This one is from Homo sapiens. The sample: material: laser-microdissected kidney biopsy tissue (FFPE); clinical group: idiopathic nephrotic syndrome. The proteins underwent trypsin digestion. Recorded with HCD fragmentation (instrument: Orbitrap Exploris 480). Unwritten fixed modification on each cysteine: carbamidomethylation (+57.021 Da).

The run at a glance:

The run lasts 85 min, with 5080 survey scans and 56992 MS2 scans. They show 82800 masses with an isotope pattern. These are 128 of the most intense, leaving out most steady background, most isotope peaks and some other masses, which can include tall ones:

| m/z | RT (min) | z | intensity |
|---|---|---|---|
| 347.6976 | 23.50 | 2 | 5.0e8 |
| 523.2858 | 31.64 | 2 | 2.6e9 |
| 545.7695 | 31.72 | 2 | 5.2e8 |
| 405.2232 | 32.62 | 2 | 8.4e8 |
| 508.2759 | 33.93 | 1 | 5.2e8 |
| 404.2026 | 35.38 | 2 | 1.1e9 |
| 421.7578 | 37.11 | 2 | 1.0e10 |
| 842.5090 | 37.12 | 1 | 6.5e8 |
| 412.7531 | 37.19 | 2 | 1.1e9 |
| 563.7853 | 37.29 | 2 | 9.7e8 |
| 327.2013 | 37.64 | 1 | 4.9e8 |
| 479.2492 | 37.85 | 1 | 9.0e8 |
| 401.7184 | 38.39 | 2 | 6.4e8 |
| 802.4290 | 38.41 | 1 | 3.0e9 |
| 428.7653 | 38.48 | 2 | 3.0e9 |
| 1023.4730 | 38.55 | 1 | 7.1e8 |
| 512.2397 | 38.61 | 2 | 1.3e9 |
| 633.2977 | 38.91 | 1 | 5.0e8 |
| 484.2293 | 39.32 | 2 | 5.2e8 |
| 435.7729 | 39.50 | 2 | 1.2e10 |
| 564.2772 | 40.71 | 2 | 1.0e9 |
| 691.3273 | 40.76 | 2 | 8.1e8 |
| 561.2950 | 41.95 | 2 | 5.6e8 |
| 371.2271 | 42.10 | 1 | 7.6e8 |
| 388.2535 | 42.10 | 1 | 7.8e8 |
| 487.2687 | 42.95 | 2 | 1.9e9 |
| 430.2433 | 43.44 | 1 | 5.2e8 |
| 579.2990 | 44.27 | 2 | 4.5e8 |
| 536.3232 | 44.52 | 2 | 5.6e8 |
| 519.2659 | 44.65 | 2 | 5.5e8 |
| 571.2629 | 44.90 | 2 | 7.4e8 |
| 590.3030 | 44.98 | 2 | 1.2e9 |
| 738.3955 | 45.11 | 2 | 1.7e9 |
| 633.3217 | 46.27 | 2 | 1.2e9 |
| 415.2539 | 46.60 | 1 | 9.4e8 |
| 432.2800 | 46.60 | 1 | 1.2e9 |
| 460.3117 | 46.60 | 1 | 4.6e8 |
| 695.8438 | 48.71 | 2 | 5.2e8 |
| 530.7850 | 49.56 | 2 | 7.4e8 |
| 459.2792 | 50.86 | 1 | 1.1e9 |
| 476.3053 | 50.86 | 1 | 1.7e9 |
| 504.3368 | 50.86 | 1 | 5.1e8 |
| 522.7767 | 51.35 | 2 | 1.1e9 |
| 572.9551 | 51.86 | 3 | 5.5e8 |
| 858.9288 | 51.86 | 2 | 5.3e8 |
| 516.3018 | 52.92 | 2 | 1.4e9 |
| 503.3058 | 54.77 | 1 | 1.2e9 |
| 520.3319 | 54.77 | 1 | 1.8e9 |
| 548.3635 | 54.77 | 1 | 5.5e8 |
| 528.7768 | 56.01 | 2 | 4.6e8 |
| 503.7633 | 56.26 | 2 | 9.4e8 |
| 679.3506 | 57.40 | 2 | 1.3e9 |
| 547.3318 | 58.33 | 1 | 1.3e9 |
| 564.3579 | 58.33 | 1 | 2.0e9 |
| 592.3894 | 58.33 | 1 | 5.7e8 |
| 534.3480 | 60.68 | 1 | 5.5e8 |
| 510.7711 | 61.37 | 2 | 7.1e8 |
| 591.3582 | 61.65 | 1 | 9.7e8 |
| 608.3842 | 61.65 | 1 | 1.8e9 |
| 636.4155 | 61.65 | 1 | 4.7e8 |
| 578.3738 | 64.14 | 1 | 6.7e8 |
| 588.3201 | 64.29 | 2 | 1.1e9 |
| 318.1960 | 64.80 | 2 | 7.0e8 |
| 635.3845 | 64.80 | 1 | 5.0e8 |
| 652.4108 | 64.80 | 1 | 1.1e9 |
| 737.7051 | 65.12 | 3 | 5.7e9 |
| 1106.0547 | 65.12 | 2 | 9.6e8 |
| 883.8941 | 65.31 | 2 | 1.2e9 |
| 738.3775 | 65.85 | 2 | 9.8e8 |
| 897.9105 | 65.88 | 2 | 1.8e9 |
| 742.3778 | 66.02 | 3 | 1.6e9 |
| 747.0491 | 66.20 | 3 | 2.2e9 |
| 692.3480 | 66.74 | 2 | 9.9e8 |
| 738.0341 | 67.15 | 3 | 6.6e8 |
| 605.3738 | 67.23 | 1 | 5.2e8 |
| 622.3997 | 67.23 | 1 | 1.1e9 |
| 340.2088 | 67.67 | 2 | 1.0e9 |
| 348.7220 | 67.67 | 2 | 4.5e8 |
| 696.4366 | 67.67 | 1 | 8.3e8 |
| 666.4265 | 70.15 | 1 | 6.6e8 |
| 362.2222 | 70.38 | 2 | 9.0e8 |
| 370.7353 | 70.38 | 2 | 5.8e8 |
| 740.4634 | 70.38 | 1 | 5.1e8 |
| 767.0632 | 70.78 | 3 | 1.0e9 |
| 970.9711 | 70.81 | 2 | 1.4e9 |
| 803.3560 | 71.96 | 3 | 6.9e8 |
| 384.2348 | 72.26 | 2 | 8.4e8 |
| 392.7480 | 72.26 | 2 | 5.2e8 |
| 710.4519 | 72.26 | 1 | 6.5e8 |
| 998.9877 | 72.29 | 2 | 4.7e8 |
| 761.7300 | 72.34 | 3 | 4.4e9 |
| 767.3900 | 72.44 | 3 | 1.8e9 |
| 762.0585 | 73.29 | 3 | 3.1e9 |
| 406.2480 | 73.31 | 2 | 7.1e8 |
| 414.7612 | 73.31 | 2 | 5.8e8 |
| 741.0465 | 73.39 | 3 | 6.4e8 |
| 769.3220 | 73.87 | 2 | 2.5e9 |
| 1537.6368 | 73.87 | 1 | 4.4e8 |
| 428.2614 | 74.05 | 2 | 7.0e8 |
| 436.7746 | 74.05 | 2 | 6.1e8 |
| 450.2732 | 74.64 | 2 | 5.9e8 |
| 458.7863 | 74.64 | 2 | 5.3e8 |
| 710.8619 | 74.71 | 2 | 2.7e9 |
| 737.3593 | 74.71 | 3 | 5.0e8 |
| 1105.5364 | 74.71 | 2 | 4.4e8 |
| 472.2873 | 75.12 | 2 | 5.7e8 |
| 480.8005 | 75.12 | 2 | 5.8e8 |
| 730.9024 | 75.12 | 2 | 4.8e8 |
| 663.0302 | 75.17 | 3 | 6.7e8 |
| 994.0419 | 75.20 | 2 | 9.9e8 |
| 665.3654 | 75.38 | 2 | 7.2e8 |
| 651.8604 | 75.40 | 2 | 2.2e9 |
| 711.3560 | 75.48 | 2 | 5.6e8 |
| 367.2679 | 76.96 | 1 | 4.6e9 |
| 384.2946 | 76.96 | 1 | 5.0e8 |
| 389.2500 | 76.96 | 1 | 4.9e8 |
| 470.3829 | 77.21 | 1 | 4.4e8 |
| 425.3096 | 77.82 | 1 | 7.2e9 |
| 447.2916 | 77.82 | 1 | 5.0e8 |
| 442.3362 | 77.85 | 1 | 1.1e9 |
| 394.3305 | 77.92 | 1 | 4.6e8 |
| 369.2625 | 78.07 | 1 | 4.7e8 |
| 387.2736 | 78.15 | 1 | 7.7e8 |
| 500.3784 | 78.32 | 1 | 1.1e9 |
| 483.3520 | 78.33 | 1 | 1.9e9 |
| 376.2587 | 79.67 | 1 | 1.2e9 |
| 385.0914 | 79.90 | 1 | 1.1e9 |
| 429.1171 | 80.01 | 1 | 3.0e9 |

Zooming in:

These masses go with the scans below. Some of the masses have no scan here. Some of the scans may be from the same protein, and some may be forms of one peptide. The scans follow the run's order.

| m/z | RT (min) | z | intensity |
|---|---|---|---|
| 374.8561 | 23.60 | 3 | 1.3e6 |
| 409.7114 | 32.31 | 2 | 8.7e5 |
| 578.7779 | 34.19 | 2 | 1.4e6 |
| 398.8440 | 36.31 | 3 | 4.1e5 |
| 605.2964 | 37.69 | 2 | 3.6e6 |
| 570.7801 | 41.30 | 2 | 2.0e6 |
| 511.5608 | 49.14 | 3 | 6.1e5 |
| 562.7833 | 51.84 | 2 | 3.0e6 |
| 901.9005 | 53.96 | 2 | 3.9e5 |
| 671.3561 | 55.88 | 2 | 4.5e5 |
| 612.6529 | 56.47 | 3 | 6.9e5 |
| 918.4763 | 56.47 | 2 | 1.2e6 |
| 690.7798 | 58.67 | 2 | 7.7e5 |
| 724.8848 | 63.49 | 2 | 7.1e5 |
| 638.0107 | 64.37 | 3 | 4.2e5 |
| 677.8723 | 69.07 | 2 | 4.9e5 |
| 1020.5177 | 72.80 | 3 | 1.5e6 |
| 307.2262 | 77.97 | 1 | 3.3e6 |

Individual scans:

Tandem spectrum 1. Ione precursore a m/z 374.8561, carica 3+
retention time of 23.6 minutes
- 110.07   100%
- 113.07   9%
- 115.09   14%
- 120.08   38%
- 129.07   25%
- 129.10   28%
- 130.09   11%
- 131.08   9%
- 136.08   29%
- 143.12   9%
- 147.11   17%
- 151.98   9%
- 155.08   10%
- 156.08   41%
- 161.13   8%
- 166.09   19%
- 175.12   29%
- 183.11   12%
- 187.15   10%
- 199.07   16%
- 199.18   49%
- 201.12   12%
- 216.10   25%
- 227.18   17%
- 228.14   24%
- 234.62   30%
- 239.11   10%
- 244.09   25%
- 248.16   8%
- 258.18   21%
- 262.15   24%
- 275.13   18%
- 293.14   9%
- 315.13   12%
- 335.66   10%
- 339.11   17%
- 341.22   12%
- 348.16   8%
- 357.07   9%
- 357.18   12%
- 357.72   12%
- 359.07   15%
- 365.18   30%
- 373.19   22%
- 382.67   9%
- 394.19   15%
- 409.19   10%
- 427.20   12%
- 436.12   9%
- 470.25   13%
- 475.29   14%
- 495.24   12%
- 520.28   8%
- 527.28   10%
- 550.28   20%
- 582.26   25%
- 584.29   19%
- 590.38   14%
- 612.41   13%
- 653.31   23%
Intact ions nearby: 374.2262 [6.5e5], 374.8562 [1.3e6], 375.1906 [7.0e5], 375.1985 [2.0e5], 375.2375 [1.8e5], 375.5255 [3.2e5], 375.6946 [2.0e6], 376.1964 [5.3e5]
Ion assignments:
m/z 156.08: y1
m/z 293.14: y2
m/z 394.19: y3
m/z 495.24: y4
m/z 582.26: y5
m/z 653.31: y6
m/z 227.18: b2
m/z 341.22: b3
m/z 275.13: y2-H2O
m/z 239.11: y4-H2O(2+)
m/z 382.67: y7-H2O(2+)
m/z 199.18: a2
m/z 315.13: NEA internal
m/z 357.18: LNE internal
m/z 427.20: STTH internal
m/z 110.07: H immonium
Match: LLNEASTTHH (high, 99%)

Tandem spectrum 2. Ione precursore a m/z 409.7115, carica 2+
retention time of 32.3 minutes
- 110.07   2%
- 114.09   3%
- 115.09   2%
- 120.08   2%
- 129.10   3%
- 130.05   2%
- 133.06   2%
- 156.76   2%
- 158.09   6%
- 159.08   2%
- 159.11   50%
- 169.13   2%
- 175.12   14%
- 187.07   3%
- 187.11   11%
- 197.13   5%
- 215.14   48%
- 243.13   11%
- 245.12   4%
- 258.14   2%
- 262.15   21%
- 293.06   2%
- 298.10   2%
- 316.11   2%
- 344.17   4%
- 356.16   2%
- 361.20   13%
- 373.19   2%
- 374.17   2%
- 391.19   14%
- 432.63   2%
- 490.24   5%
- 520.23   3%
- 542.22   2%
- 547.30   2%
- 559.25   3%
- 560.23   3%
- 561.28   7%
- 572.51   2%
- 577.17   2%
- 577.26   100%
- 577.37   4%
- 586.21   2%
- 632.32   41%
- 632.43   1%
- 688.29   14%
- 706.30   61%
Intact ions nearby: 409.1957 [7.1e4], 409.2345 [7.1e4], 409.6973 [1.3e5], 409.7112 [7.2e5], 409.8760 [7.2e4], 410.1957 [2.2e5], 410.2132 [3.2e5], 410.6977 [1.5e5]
Ion assignments:
m/z 175.12: y1
m/z 361.20: y2
m/z 490.24: y3
m/z 561.28: y4
m/z 632.32: y5
m/z 187.11: b2
m/z 258.14: b3
m/z 158.09: y1-NH3
m/z 344.17: y2-NH3
m/z 159.11: a2
Match: SVAAEWR (high, 98%)

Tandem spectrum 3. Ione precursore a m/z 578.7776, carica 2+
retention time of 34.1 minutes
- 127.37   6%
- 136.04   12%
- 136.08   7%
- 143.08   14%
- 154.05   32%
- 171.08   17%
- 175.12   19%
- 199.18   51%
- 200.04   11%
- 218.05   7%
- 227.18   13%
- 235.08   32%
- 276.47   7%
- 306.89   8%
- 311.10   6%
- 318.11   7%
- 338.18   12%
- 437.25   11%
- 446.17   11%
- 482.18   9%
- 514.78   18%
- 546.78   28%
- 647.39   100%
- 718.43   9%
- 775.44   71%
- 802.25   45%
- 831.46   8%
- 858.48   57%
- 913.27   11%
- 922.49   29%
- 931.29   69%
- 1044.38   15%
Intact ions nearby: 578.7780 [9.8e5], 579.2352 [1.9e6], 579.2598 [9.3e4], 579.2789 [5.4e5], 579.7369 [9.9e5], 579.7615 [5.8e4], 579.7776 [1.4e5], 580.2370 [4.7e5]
Ion assignments:
m/z 175.12: y1
m/z 338.18: y2
m/z 437.25: y3
m/z 647.39: y5
m/z 718.43: y6
m/z 775.44: y7
m/z 922.49: y8
m/z 235.08: b2
m/z 171.08: b2-CH4SO
m/z 318.11: b3-CH4SO
m/z 446.17: b5-CH4SO
m/z 546.78: parent-CH4SO(2+)
m/z 136.08: Y immonium
Match: SM(ox)M(ox)GAPIVYR (high, 99%)

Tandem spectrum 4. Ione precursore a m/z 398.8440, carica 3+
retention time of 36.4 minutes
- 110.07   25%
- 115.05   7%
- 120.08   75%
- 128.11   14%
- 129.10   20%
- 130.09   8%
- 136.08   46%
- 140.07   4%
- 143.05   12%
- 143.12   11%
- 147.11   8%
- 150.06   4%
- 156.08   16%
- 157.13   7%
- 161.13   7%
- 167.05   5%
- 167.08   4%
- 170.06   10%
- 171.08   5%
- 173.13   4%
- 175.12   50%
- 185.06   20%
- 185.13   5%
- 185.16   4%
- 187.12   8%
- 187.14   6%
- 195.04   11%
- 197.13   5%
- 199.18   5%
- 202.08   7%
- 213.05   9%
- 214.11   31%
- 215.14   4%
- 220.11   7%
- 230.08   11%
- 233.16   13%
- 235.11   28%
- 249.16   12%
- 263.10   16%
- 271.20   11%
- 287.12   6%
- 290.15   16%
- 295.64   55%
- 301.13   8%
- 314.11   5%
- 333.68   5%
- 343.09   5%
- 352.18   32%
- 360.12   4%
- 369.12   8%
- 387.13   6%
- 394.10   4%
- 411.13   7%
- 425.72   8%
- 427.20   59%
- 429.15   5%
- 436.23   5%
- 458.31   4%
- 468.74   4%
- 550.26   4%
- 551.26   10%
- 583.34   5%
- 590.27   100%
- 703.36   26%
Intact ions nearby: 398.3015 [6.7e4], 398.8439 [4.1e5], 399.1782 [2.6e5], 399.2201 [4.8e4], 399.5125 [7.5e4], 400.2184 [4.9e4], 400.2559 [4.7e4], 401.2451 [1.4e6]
Ion assignments:
m/z 175.12: y1
m/z 290.15: y2
m/z 427.20: y3
m/z 214.11: y3(2+)
m/z 590.27: y4
m/z 295.64: y4(2+)
m/z 703.36: y5
m/z 352.18: y5(2+)
m/z 425.72: y6(2+)
m/z 230.08: b2
m/z 287.12: y4-NH3(2+)
m/z 213.05: b2-NH3
m/z 202.08: a2
m/z 235.11: DF-CO internal
m/z 263.10: DF internal
m/z 301.13: YH internal
m/z 110.07: H immonium
m/z 120.08: F immonium
m/z 136.08: Y immonium
Match: DNDFIYHDR (high, 99%)

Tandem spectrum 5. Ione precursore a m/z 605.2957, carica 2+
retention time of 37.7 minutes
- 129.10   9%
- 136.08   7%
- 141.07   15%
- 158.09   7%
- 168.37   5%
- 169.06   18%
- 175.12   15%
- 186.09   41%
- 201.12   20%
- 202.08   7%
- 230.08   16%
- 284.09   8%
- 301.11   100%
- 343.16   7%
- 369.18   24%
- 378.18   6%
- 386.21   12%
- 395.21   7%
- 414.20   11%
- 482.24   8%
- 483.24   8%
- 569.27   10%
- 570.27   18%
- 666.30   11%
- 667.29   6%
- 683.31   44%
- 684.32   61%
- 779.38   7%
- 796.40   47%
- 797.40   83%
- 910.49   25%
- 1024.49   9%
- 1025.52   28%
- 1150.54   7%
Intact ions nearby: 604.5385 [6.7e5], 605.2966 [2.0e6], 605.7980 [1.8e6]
Ion assignments:
m/z 175.12: y1
m/z 395.21: y3
m/z 482.24: y4
m/z 569.27: y5
m/z 683.31: y6
m/z 796.40: y7
m/z 1024.49: y9
m/z 186.09: b2
m/z 301.11: b3
m/z 414.20: b4
m/z 378.18: y3-NH3
m/z 779.38: y7-NH3
m/z 169.06: b2-NH3
m/z 284.09: b3-NH3
m/z 158.09: a2
m/z 386.21: a4
m/z 202.08: NS internal
m/z 230.08: ND internal
m/z 343.16: NDI internal
m/z 136.08: Y immonium
Match: ANDIINSSGYR (high, 99%)

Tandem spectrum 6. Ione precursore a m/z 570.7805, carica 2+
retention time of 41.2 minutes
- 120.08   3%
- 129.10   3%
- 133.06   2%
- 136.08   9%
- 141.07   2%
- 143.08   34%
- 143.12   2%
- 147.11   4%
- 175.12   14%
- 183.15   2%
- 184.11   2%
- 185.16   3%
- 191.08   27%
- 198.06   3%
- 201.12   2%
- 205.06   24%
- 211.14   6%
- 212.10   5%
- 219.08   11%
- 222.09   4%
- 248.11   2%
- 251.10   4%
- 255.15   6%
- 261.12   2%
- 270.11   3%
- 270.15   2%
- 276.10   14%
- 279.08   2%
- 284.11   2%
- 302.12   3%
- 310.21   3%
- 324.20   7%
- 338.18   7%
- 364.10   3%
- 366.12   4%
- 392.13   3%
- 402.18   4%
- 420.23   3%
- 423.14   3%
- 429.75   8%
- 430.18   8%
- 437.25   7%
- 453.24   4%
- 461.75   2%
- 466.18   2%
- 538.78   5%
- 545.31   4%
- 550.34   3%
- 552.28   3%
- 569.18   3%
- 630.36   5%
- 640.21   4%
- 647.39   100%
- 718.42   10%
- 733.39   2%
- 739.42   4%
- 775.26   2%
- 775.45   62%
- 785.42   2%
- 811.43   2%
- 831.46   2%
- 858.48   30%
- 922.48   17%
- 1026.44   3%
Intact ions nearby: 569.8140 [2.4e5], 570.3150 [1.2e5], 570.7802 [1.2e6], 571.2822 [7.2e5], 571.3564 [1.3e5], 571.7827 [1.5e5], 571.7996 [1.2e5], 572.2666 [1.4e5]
Relative to scan 3, this peptide measures about 15.99 Da lighter. Recurring here: scan 3's y1, y2, y3, y5, y6, y7 and y8. Moved by the same mass: that scan's b2 to 219.08.
Ion assignments:
m/z 175.12: y1
m/z 338.18: y2
m/z 437.25: y3
m/z 550.34: y4
m/z 647.39: y5
m/z 324.20: y5(2+)
m/z 718.42: y6
m/z 775.45: y7
m/z 922.48: y8
m/z 461.75: y8(2+)
m/z 219.08: b2
m/z 366.12: b3
m/z 423.14: b4
m/z 420.23: y3-NH3
m/z 630.36: y5-NH3
m/z 858.48: y8-CH4SO
m/z 429.75: y8-CH4SO(2+)
m/z 302.12: b3-CH4SO
m/z 430.18: b5-CH4SO
m/z 191.08: a2
m/z 538.78: parent-CH4SO(2+)
m/z 183.15: PI-CO internal
m/z 205.06: M(ox)G internal
m/z 211.14: PI internal
m/z 276.10: M(ox)GA internal
m/z 279.08: MM(ox) internal
m/z 310.21: PIV internal
m/z 136.08: Y immonium
Match: SMM(ox)GAPIVYR (high, 99%)

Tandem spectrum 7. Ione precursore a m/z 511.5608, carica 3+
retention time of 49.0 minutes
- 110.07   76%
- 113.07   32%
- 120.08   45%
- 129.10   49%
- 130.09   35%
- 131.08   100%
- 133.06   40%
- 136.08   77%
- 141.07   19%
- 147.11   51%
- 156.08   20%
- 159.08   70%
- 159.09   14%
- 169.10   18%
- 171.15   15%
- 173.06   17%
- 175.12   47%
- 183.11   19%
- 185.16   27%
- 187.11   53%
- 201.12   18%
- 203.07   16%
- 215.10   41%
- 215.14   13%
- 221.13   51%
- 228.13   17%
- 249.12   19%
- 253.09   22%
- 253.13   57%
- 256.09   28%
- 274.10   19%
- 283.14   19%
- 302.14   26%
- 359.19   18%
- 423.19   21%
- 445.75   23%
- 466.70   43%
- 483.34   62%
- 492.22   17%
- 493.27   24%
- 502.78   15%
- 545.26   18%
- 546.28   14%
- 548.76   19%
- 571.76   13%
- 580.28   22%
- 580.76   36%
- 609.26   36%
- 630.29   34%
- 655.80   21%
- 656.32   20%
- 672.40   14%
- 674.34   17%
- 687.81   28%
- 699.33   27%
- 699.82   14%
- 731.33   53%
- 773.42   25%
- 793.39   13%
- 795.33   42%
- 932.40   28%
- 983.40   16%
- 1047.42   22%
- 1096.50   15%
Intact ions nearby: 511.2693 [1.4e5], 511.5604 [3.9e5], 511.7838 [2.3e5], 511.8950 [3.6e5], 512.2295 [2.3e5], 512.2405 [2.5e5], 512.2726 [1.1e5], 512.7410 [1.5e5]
Ion assignments:
m/z 147.11: y1
m/z 423.19: y3
m/z 609.26: y5
m/z 795.33: y6
m/z 932.40: y7
m/z 466.70: y7(2+)
m/z 1047.42: y8
m/z 580.76: y9(2+)
m/z 630.29: y10(2+)
m/z 687.81: y11(2+)
m/z 731.33: y12(2+)
m/z 159.08: b2
m/z 274.10: b3
m/z 129.10: y1-H2O
m/z 130.09: y1-NH3
m/z 359.19: y3-CH4SO
m/z 545.26: y5-CH4SO
m/z 1096.50: y9-CH4SO
m/z 548.76: y9-CH4SO(2+)
m/z 571.76: y9-H2O(2+)
m/z 655.80: y11-CH4SO(2+)
m/z 141.07: b2-H2O
m/z 256.09: b3-H2O
m/z 131.08: a2
m/z 302.14: SDV internal
m/z 110.07: H immonium
m/z 159.09: W immonium
Match: ASDVLDHWADM(ox)EK (high, 99%)

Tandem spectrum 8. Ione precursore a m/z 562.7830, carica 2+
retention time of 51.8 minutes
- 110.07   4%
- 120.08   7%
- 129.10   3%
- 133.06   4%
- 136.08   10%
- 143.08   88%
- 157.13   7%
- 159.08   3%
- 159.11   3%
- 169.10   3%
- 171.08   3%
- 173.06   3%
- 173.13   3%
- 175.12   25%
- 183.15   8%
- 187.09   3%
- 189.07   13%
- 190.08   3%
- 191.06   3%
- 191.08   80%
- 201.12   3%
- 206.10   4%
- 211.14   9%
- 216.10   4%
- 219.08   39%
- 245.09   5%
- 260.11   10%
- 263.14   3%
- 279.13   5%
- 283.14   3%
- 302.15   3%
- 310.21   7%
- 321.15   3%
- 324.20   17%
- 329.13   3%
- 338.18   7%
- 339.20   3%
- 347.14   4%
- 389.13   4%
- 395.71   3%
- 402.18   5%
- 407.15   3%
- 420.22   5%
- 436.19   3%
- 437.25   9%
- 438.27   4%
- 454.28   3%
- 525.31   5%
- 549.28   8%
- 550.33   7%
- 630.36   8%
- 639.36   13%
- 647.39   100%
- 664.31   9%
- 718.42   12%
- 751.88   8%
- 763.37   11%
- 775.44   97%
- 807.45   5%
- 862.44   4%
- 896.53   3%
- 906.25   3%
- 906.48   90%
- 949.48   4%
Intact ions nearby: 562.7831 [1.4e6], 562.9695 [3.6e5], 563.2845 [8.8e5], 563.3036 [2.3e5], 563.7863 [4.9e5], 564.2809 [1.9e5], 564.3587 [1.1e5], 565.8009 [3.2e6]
Against scan 6, this peptide measures about 15.99 Da lighter. The peaks in common include scan 6's y1, y2, y3, y4, y5, y5(2+), y6 and y7. Shifted by that mass: scan 6's y8 to 906.48.
Ion assignments:
m/z 175.12: y1
m/z 338.18: y2
m/z 437.25: y3
m/z 550.33: y4
m/z 647.39: y5
m/z 324.20: y5(2+)
m/z 718.42: y6
m/z 775.44: y7
m/z 906.48: y8
m/z 219.08: b2
m/z 321.15: y2-NH3
m/z 420.22: y3-NH3
m/z 630.36: y5-NH3
m/z 389.13: b4-H2O
m/z 191.08: a2
m/z 169.10: AP internal
m/z 183.15: PI-CO internal
m/z 189.07: MG internal
m/z 211.14: PI internal
m/z 260.11: MGA internal
m/z 263.14: VY internal
m/z 310.21: PIV internal
m/z 339.20: GAPI internal
m/z 136.08: Y immonium
Match: SMMGAPIVYR (high, 99%)

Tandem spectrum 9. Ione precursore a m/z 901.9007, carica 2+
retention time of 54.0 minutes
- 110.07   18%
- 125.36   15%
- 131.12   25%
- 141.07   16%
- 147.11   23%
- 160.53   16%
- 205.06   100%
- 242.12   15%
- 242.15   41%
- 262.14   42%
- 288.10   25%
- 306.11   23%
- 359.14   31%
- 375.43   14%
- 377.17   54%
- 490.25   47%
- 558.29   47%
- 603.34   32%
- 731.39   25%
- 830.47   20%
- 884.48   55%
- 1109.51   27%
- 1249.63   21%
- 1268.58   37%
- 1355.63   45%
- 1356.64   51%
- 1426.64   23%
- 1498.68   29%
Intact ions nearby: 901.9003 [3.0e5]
Ion assignments:
m/z 147.11: y1
m/z 262.14: y2
m/z 377.17: y3
m/z 490.25: y4
m/z 603.34: y5
m/z 731.39: y6
m/z 1268.58: y10
m/z 205.06: b2
m/z 306.11: b3
m/z 1426.64: b13
m/z 141.07: b2-CH4SO
m/z 242.12: b3-CH4SO
m/z 288.10: b3-H2O
m/z 359.14: b4-H2O
m/z 242.15: QI internal
Match: M(ox)GTAASCYDVQIIDDK (high, 99%)

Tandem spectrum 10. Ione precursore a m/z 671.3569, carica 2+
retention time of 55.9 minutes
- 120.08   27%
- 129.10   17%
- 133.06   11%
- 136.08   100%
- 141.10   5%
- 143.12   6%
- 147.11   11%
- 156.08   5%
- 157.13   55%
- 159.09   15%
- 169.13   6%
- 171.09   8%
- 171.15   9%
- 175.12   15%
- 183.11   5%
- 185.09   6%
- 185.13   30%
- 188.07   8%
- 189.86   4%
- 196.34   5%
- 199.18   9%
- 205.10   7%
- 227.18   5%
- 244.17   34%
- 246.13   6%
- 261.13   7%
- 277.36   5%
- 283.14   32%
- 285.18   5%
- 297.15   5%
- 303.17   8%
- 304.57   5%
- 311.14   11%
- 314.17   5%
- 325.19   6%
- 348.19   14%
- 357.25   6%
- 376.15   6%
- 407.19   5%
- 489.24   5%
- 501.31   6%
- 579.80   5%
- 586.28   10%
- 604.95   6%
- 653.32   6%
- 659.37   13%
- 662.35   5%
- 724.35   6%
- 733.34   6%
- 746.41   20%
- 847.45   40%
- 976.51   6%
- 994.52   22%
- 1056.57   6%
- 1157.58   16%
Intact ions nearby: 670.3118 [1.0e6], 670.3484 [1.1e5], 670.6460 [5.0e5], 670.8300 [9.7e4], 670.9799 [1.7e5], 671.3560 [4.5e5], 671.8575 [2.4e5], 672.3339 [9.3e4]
Ion assignments:
m/z 147.11: y1
m/z 244.17: y2
m/z 357.25: y3
m/z 501.31: y5
m/z 659.37: y7
m/z 746.41: y8
m/z 847.45: y9
m/z 994.52: y10
m/z 1157.58: y11
m/z 185.13: b2
m/z 348.19: b3
m/z 129.10: y1-H2O
m/z 976.51: y10-H2O
m/z 157.13: a2
m/z 662.35: parent-H2O(2+)
m/z 283.14: YF-CO internal
m/z 311.14: YF internal
m/z 120.08: F immonium
m/z 136.08: Y immonium
Match: AIYFTSGTSGLPK (high, 99%)

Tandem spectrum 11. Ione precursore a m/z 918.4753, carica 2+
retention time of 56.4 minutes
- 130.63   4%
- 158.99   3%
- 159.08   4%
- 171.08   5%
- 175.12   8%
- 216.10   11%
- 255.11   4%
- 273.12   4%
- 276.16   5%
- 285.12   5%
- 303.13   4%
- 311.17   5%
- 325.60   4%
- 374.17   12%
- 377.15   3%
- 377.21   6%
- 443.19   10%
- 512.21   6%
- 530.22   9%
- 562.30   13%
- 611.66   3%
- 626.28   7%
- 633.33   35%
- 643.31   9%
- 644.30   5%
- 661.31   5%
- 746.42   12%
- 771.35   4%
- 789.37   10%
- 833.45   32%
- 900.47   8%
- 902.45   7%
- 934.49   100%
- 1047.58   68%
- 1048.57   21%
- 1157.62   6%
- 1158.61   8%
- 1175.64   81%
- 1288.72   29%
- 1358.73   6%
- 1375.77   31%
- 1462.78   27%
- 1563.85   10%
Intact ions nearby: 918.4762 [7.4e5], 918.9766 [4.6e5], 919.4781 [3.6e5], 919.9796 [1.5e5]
Ion assignments:
m/z 175.12: y1
m/z 276.16: y2
m/z 377.21: y3
m/z 562.30: y5
m/z 633.33: y6
m/z 746.42: y7
m/z 833.45: y8
m/z 934.49: y9
m/z 1047.58: y10
m/z 1175.64: y11
m/z 1288.72: y12
m/z 1375.77: y13
m/z 1462.78: y14
m/z 1563.85: y15
m/z 159.08: b2
m/z 273.12: b3
m/z 374.17: b4
m/z 661.31: b7
m/z 789.37: b8
m/z 902.45: b9
m/z 1157.62: y11-H2O
m/z 1158.61: y11-NH3
m/z 1358.73: y13-NH3
m/z 255.11: b3-H2O
m/z 443.19: b5-H2O
m/z 530.22: b6-H2O
m/z 643.31: b7-H2O
m/z 216.10: NT internal
m/z 285.12: SNT-H2O internal
m/z 303.13: SNT internal
Match: ASNTSSLQITSIANATTR (high, 99%)

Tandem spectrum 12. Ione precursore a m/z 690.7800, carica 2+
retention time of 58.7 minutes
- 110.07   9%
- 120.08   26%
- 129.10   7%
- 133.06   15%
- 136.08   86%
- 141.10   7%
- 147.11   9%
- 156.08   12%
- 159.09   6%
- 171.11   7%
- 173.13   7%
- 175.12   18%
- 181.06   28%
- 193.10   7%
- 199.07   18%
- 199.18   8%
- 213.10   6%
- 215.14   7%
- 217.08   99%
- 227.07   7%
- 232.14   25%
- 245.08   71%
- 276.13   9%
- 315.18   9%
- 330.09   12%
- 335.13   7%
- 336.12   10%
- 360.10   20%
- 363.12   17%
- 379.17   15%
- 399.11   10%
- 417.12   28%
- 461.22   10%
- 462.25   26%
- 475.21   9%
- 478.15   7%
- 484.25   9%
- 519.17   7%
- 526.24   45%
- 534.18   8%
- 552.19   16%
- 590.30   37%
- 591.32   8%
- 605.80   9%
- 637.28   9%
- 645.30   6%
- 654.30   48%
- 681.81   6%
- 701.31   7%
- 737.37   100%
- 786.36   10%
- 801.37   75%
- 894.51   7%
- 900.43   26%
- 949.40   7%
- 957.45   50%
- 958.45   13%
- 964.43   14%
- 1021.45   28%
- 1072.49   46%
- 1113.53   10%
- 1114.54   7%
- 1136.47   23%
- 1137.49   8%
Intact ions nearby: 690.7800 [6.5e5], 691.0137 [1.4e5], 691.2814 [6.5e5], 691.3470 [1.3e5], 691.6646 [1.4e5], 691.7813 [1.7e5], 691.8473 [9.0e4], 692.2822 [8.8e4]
Ion assignments:
m/z 175.12: y1
m/z 232.14: y2
m/z 379.17: y3
m/z 526.24: y4
m/z 654.30: y5
m/z 801.37: y6
m/z 964.43: y7
m/z 1021.45: y8
m/z 1136.47: y9
m/z 245.08: b2
m/z 360.10: b3
m/z 417.12: b4
m/z 315.18: y3-CH4SO
m/z 590.30: y5-CH4SO
m/z 637.28: y5-NH3
m/z 737.37: y6-CH4SO
m/z 900.43: y7-CH4SO
m/z 957.45: y8-CH4SO
m/z 1072.49: y9-CH4SO
m/z 227.07: b2-H2O
m/z 399.11: b4-H2O
m/z 217.08: a2
m/z 276.13: FQ internal
m/z 336.12: DGY internal
m/z 120.08: F immonium
m/z 136.08: Y immonium
Match: DEDGYFQFM(ox)GR (high, 99%)

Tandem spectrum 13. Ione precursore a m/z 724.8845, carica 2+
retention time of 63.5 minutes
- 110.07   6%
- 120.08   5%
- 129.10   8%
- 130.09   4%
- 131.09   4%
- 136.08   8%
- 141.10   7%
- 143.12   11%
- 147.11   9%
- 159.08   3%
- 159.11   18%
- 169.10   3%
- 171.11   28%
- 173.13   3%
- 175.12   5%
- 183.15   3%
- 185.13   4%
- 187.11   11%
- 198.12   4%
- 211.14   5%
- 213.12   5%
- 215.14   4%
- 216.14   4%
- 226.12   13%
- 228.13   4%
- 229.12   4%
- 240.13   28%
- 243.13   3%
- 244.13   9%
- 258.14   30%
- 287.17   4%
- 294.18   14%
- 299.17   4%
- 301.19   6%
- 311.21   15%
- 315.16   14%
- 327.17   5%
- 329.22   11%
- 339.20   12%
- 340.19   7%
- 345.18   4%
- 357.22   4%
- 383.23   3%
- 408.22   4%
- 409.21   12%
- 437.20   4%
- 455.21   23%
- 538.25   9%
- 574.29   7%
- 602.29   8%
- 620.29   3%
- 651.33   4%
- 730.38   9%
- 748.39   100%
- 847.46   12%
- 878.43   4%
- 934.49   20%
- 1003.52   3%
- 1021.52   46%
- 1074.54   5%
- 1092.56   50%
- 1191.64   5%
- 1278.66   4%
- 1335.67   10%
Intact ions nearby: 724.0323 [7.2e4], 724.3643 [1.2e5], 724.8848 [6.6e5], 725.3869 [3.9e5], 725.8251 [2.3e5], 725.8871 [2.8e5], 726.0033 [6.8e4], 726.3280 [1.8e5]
Ion assignments:
m/z 147.11: y1
m/z 294.18: y2
m/z 409.21: y3
m/z 538.25: y4
m/z 651.33: y5
m/z 748.39: y6
m/z 847.46: y7
m/z 934.49: y8
m/z 1021.52: y9
m/z 1092.56: y10
m/z 1191.64: y11
m/z 1278.66: y12
m/z 1335.67: y13
m/z 171.11: b2
m/z 258.14: b3
m/z 357.22: b4
m/z 129.10: y1-H2O
m/z 130.09: y1-NH3
m/z 730.38: y6-H2O
m/z 1003.52: y9-H2O
m/z 1074.54: y10-H2O
m/z 240.13: b3-H2O
m/z 339.20: b4-H2O
m/z 143.12: a2
m/z 159.08: AS internal
m/z 159.11: SV-CO internal
m/z 169.10: SV-H2O internal
m/z 183.15: PL-CO internal
m/z 187.11: SV internal
m/z 211.14: PL internal
m/z 215.14: LE-CO internal
m/z 226.12: GSV-H2O internal
m/z 243.13: LE internal
m/z 244.13: GSV internal
m/z 315.16: GSVA internal
m/z 340.19: PLE internal
m/z 345.18: SVAS internal
m/z 455.21: PLED internal
m/z 602.29: PLEDF internal
m/z 120.08: F immonium
Match: IGSVASSVPLEDFK (high, 99%)

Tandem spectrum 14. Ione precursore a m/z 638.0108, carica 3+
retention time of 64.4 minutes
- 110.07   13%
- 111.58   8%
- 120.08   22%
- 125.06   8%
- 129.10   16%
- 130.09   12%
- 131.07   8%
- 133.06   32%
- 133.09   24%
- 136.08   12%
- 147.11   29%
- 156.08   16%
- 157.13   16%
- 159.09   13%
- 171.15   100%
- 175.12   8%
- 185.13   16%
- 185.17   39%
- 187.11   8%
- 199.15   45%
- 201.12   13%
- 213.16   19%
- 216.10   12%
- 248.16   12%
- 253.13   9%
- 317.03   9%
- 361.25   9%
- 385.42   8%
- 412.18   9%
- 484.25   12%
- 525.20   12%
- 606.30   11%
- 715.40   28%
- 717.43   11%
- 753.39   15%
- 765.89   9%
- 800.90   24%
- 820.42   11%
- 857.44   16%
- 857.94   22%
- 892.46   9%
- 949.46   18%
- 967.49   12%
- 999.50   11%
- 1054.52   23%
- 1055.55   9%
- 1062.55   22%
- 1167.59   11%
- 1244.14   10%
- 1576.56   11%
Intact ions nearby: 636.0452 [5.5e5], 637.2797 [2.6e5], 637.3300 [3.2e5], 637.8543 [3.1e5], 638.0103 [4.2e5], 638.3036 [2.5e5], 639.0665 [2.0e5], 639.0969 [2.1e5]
Ion assignments:
m/z 147.11: y1
m/z 248.16: y2
m/z 361.25: y3
m/z 715.40: y6
m/z 967.49: y8
m/z 484.25: y8(2+)
m/z 1054.52: y9
m/z 1167.59: y10
m/z 800.90: y14(2+)
m/z 857.44: y15(2+)
m/z 199.15: b2
m/z 129.10: y1-H2O
m/z 130.09: y1-NH3
m/z 949.46: y8-H2O
m/z 171.15: a2
m/z 185.17: VL-CO internal
m/z 201.12: LS internal
m/z 213.16: VL internal
m/z 110.07: H immonium
m/z 120.08: F immonium
m/z 857.94: y15(2+)+i
Match: VVLASQFLSHDPEQLTK (high, 99%)

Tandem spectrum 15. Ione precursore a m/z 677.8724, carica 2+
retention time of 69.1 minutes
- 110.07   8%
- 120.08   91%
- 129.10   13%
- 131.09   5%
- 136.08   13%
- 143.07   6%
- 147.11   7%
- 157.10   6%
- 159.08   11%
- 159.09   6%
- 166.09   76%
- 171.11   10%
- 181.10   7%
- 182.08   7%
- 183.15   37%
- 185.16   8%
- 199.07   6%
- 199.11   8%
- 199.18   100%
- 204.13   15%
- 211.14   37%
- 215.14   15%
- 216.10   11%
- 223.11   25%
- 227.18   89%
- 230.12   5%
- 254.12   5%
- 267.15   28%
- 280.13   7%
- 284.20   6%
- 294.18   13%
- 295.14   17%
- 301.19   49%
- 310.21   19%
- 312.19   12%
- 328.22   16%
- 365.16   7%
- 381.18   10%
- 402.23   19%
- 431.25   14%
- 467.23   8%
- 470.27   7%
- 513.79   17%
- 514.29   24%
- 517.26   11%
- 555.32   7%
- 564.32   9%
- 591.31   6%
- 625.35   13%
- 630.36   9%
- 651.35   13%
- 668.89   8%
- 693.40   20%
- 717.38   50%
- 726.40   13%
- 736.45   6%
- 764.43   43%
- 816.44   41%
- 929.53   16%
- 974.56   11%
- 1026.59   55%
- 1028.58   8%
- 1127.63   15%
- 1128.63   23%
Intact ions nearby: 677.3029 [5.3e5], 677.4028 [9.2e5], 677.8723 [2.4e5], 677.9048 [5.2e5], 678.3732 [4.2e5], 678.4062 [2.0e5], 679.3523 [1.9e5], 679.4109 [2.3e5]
Ion assignments:
m/z 166.09: y1
m/z 223.11: y2
m/z 280.13: y3
m/z 381.18: y4
m/z 591.31: y6
m/z 227.18: b2
m/z 693.40: b6
m/z 764.43: b7
m/z 431.25: b8(2+)
m/z 974.56: b9
m/z 199.18: a2
m/z 216.10: TGG internal
m/z 294.18: PLT-H2O internal
m/z 312.19: PLT internal
m/z 467.23: ISHE internal
m/z 110.07: H immonium
m/z 120.08: F immonium
Match: LLISHEAPLTGGF (high, 99%)

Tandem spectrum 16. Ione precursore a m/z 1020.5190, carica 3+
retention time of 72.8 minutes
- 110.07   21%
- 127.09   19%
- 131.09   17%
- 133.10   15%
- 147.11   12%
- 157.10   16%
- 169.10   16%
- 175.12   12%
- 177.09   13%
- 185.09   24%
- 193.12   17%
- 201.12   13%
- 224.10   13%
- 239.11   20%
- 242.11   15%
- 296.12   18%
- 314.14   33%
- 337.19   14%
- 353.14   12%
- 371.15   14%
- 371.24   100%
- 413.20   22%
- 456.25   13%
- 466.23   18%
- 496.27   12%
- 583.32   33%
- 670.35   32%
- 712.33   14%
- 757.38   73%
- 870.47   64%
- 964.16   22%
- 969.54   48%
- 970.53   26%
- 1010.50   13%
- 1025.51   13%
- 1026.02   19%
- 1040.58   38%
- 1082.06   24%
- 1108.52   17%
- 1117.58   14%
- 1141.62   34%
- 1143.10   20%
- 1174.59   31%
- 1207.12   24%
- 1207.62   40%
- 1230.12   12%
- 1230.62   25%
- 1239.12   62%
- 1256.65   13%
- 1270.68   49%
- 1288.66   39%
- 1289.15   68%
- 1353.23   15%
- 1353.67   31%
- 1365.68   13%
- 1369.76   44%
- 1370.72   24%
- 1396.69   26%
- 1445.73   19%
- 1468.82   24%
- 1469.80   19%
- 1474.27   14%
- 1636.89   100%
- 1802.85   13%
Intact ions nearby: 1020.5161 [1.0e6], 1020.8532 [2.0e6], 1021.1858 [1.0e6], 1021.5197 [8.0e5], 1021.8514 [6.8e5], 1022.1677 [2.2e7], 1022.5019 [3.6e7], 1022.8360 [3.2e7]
Ion assignments:
m/z 175.12: y1
m/z 371.24: y3
m/z 670.35: y6
m/z 757.38: y7
m/z 870.47: y8
m/z 969.54: y9
m/z 1040.58: y10
m/z 1141.62: y11
m/z 1270.68: y12
m/z 1369.76: y13
m/z 1468.82: y14
m/z 1636.89: y16
m/z 1025.51: y19(2+)
m/z 1082.06: y20(2+)
m/z 1117.58: y21(2+)
m/z 1174.59: y22(2+)
m/z 1288.66: y24(2+)
m/z 1396.69: y26(2+)
m/z 583.32: b6
m/z 1010.50: b10
m/z 712.33: b13(2+)
m/z 1239.12: b24(2+)
m/z 1256.65: y24-CH4SO(2+)
m/z 337.19: b4-H2O
m/z 466.23: b5-H2O
m/z 1143.10: b22-H2O(2+)
m/z 1230.12: b24-H2O(2+)
m/z 1230.62: b24-NH3(2+)
m/z 169.10: PA internal
m/z 185.09: PS internal
m/z 201.12: IS internal
m/z 224.10: GPS-H2O internal
m/z 242.11: GPS internal
m/z 296.12: PSE-H2O internal
m/z 314.14: PSE internal
m/z 413.20: PSEV internal
m/z 496.27: PAVVE internal
m/z 110.07: H immonium
m/z 1026.02: y19(2+)+i
Match: IGPSEVENALM(ox)EHPAVVETAVISSPDPVR (high, 99%)

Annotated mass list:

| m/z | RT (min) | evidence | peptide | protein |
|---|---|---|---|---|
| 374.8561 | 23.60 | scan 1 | LLNEASTTHH | ACSM2A (or a close relative) |
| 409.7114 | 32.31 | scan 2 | SVAAEWR | OGDHL |
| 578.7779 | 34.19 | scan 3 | SM(ox)M(ox)GAPIVYR | ACSM2A (or a close relative) |
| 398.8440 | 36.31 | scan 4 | DNDFIYHDR | PDCD6IP |
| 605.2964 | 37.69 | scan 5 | ANDIINSSGYR | ACSM2A |
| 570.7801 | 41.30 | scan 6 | SMM(ox)GAPIVYR | ACSM2A (or a close relative) |
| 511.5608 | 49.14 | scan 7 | ASDVLDHWADM(ox)EK | ACSM2A (or a close relative) |
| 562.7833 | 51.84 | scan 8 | SMMGAPIVYR | ACSM2A (or a close relative) |
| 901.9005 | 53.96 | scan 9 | M(ox)GTAASCYDVQIIDDK | ACSM2A |
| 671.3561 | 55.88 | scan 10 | AIYFTSGTSGLPK | ACSM2A (or a close relative) |
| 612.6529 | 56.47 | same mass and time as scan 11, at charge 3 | ASNTSSLQITSIANATTR | HADH |
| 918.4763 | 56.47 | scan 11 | ASNTSSLQITSIANATTR | HADH |
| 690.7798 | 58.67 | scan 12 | DEDGYFQFM(ox)GR | ACSM2A (or a close relative) |
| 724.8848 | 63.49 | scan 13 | IGSVASSVPLEDFK | OGDHL |
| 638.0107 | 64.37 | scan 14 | VVLASQFLSHDPEQLTK | ACSM2A |
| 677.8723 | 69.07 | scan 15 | LLISHEAPLTGGF | BCKDHB |
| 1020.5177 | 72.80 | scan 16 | IGPSEVENALM(ox)EHPAVVETAVISSPDPVR | ACSM2A |
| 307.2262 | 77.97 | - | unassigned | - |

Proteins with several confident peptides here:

- Scans 1, 3, 5, 6, 7, 8, 9, 10, 12, 14 and 16: 9 peptides of Acyl-coenzyme A synthetase ACSM2A, mitochondrial (ACSM2A, Q08AH3). These scans cover residues 47-59, 197-206, 217-229, 307-316, 383-398, 451-501 and 509-525 of its 577 residues. 5 of the peptides could also come from a close relative.
- Scans 2 and 13: 2 peptides of 2-oxoglutarate dehydrogenase-like, mitochondrial (OGDHL, Q9ULD0). These scans cover residues 475-481 and 604-617 of its 1010 residues.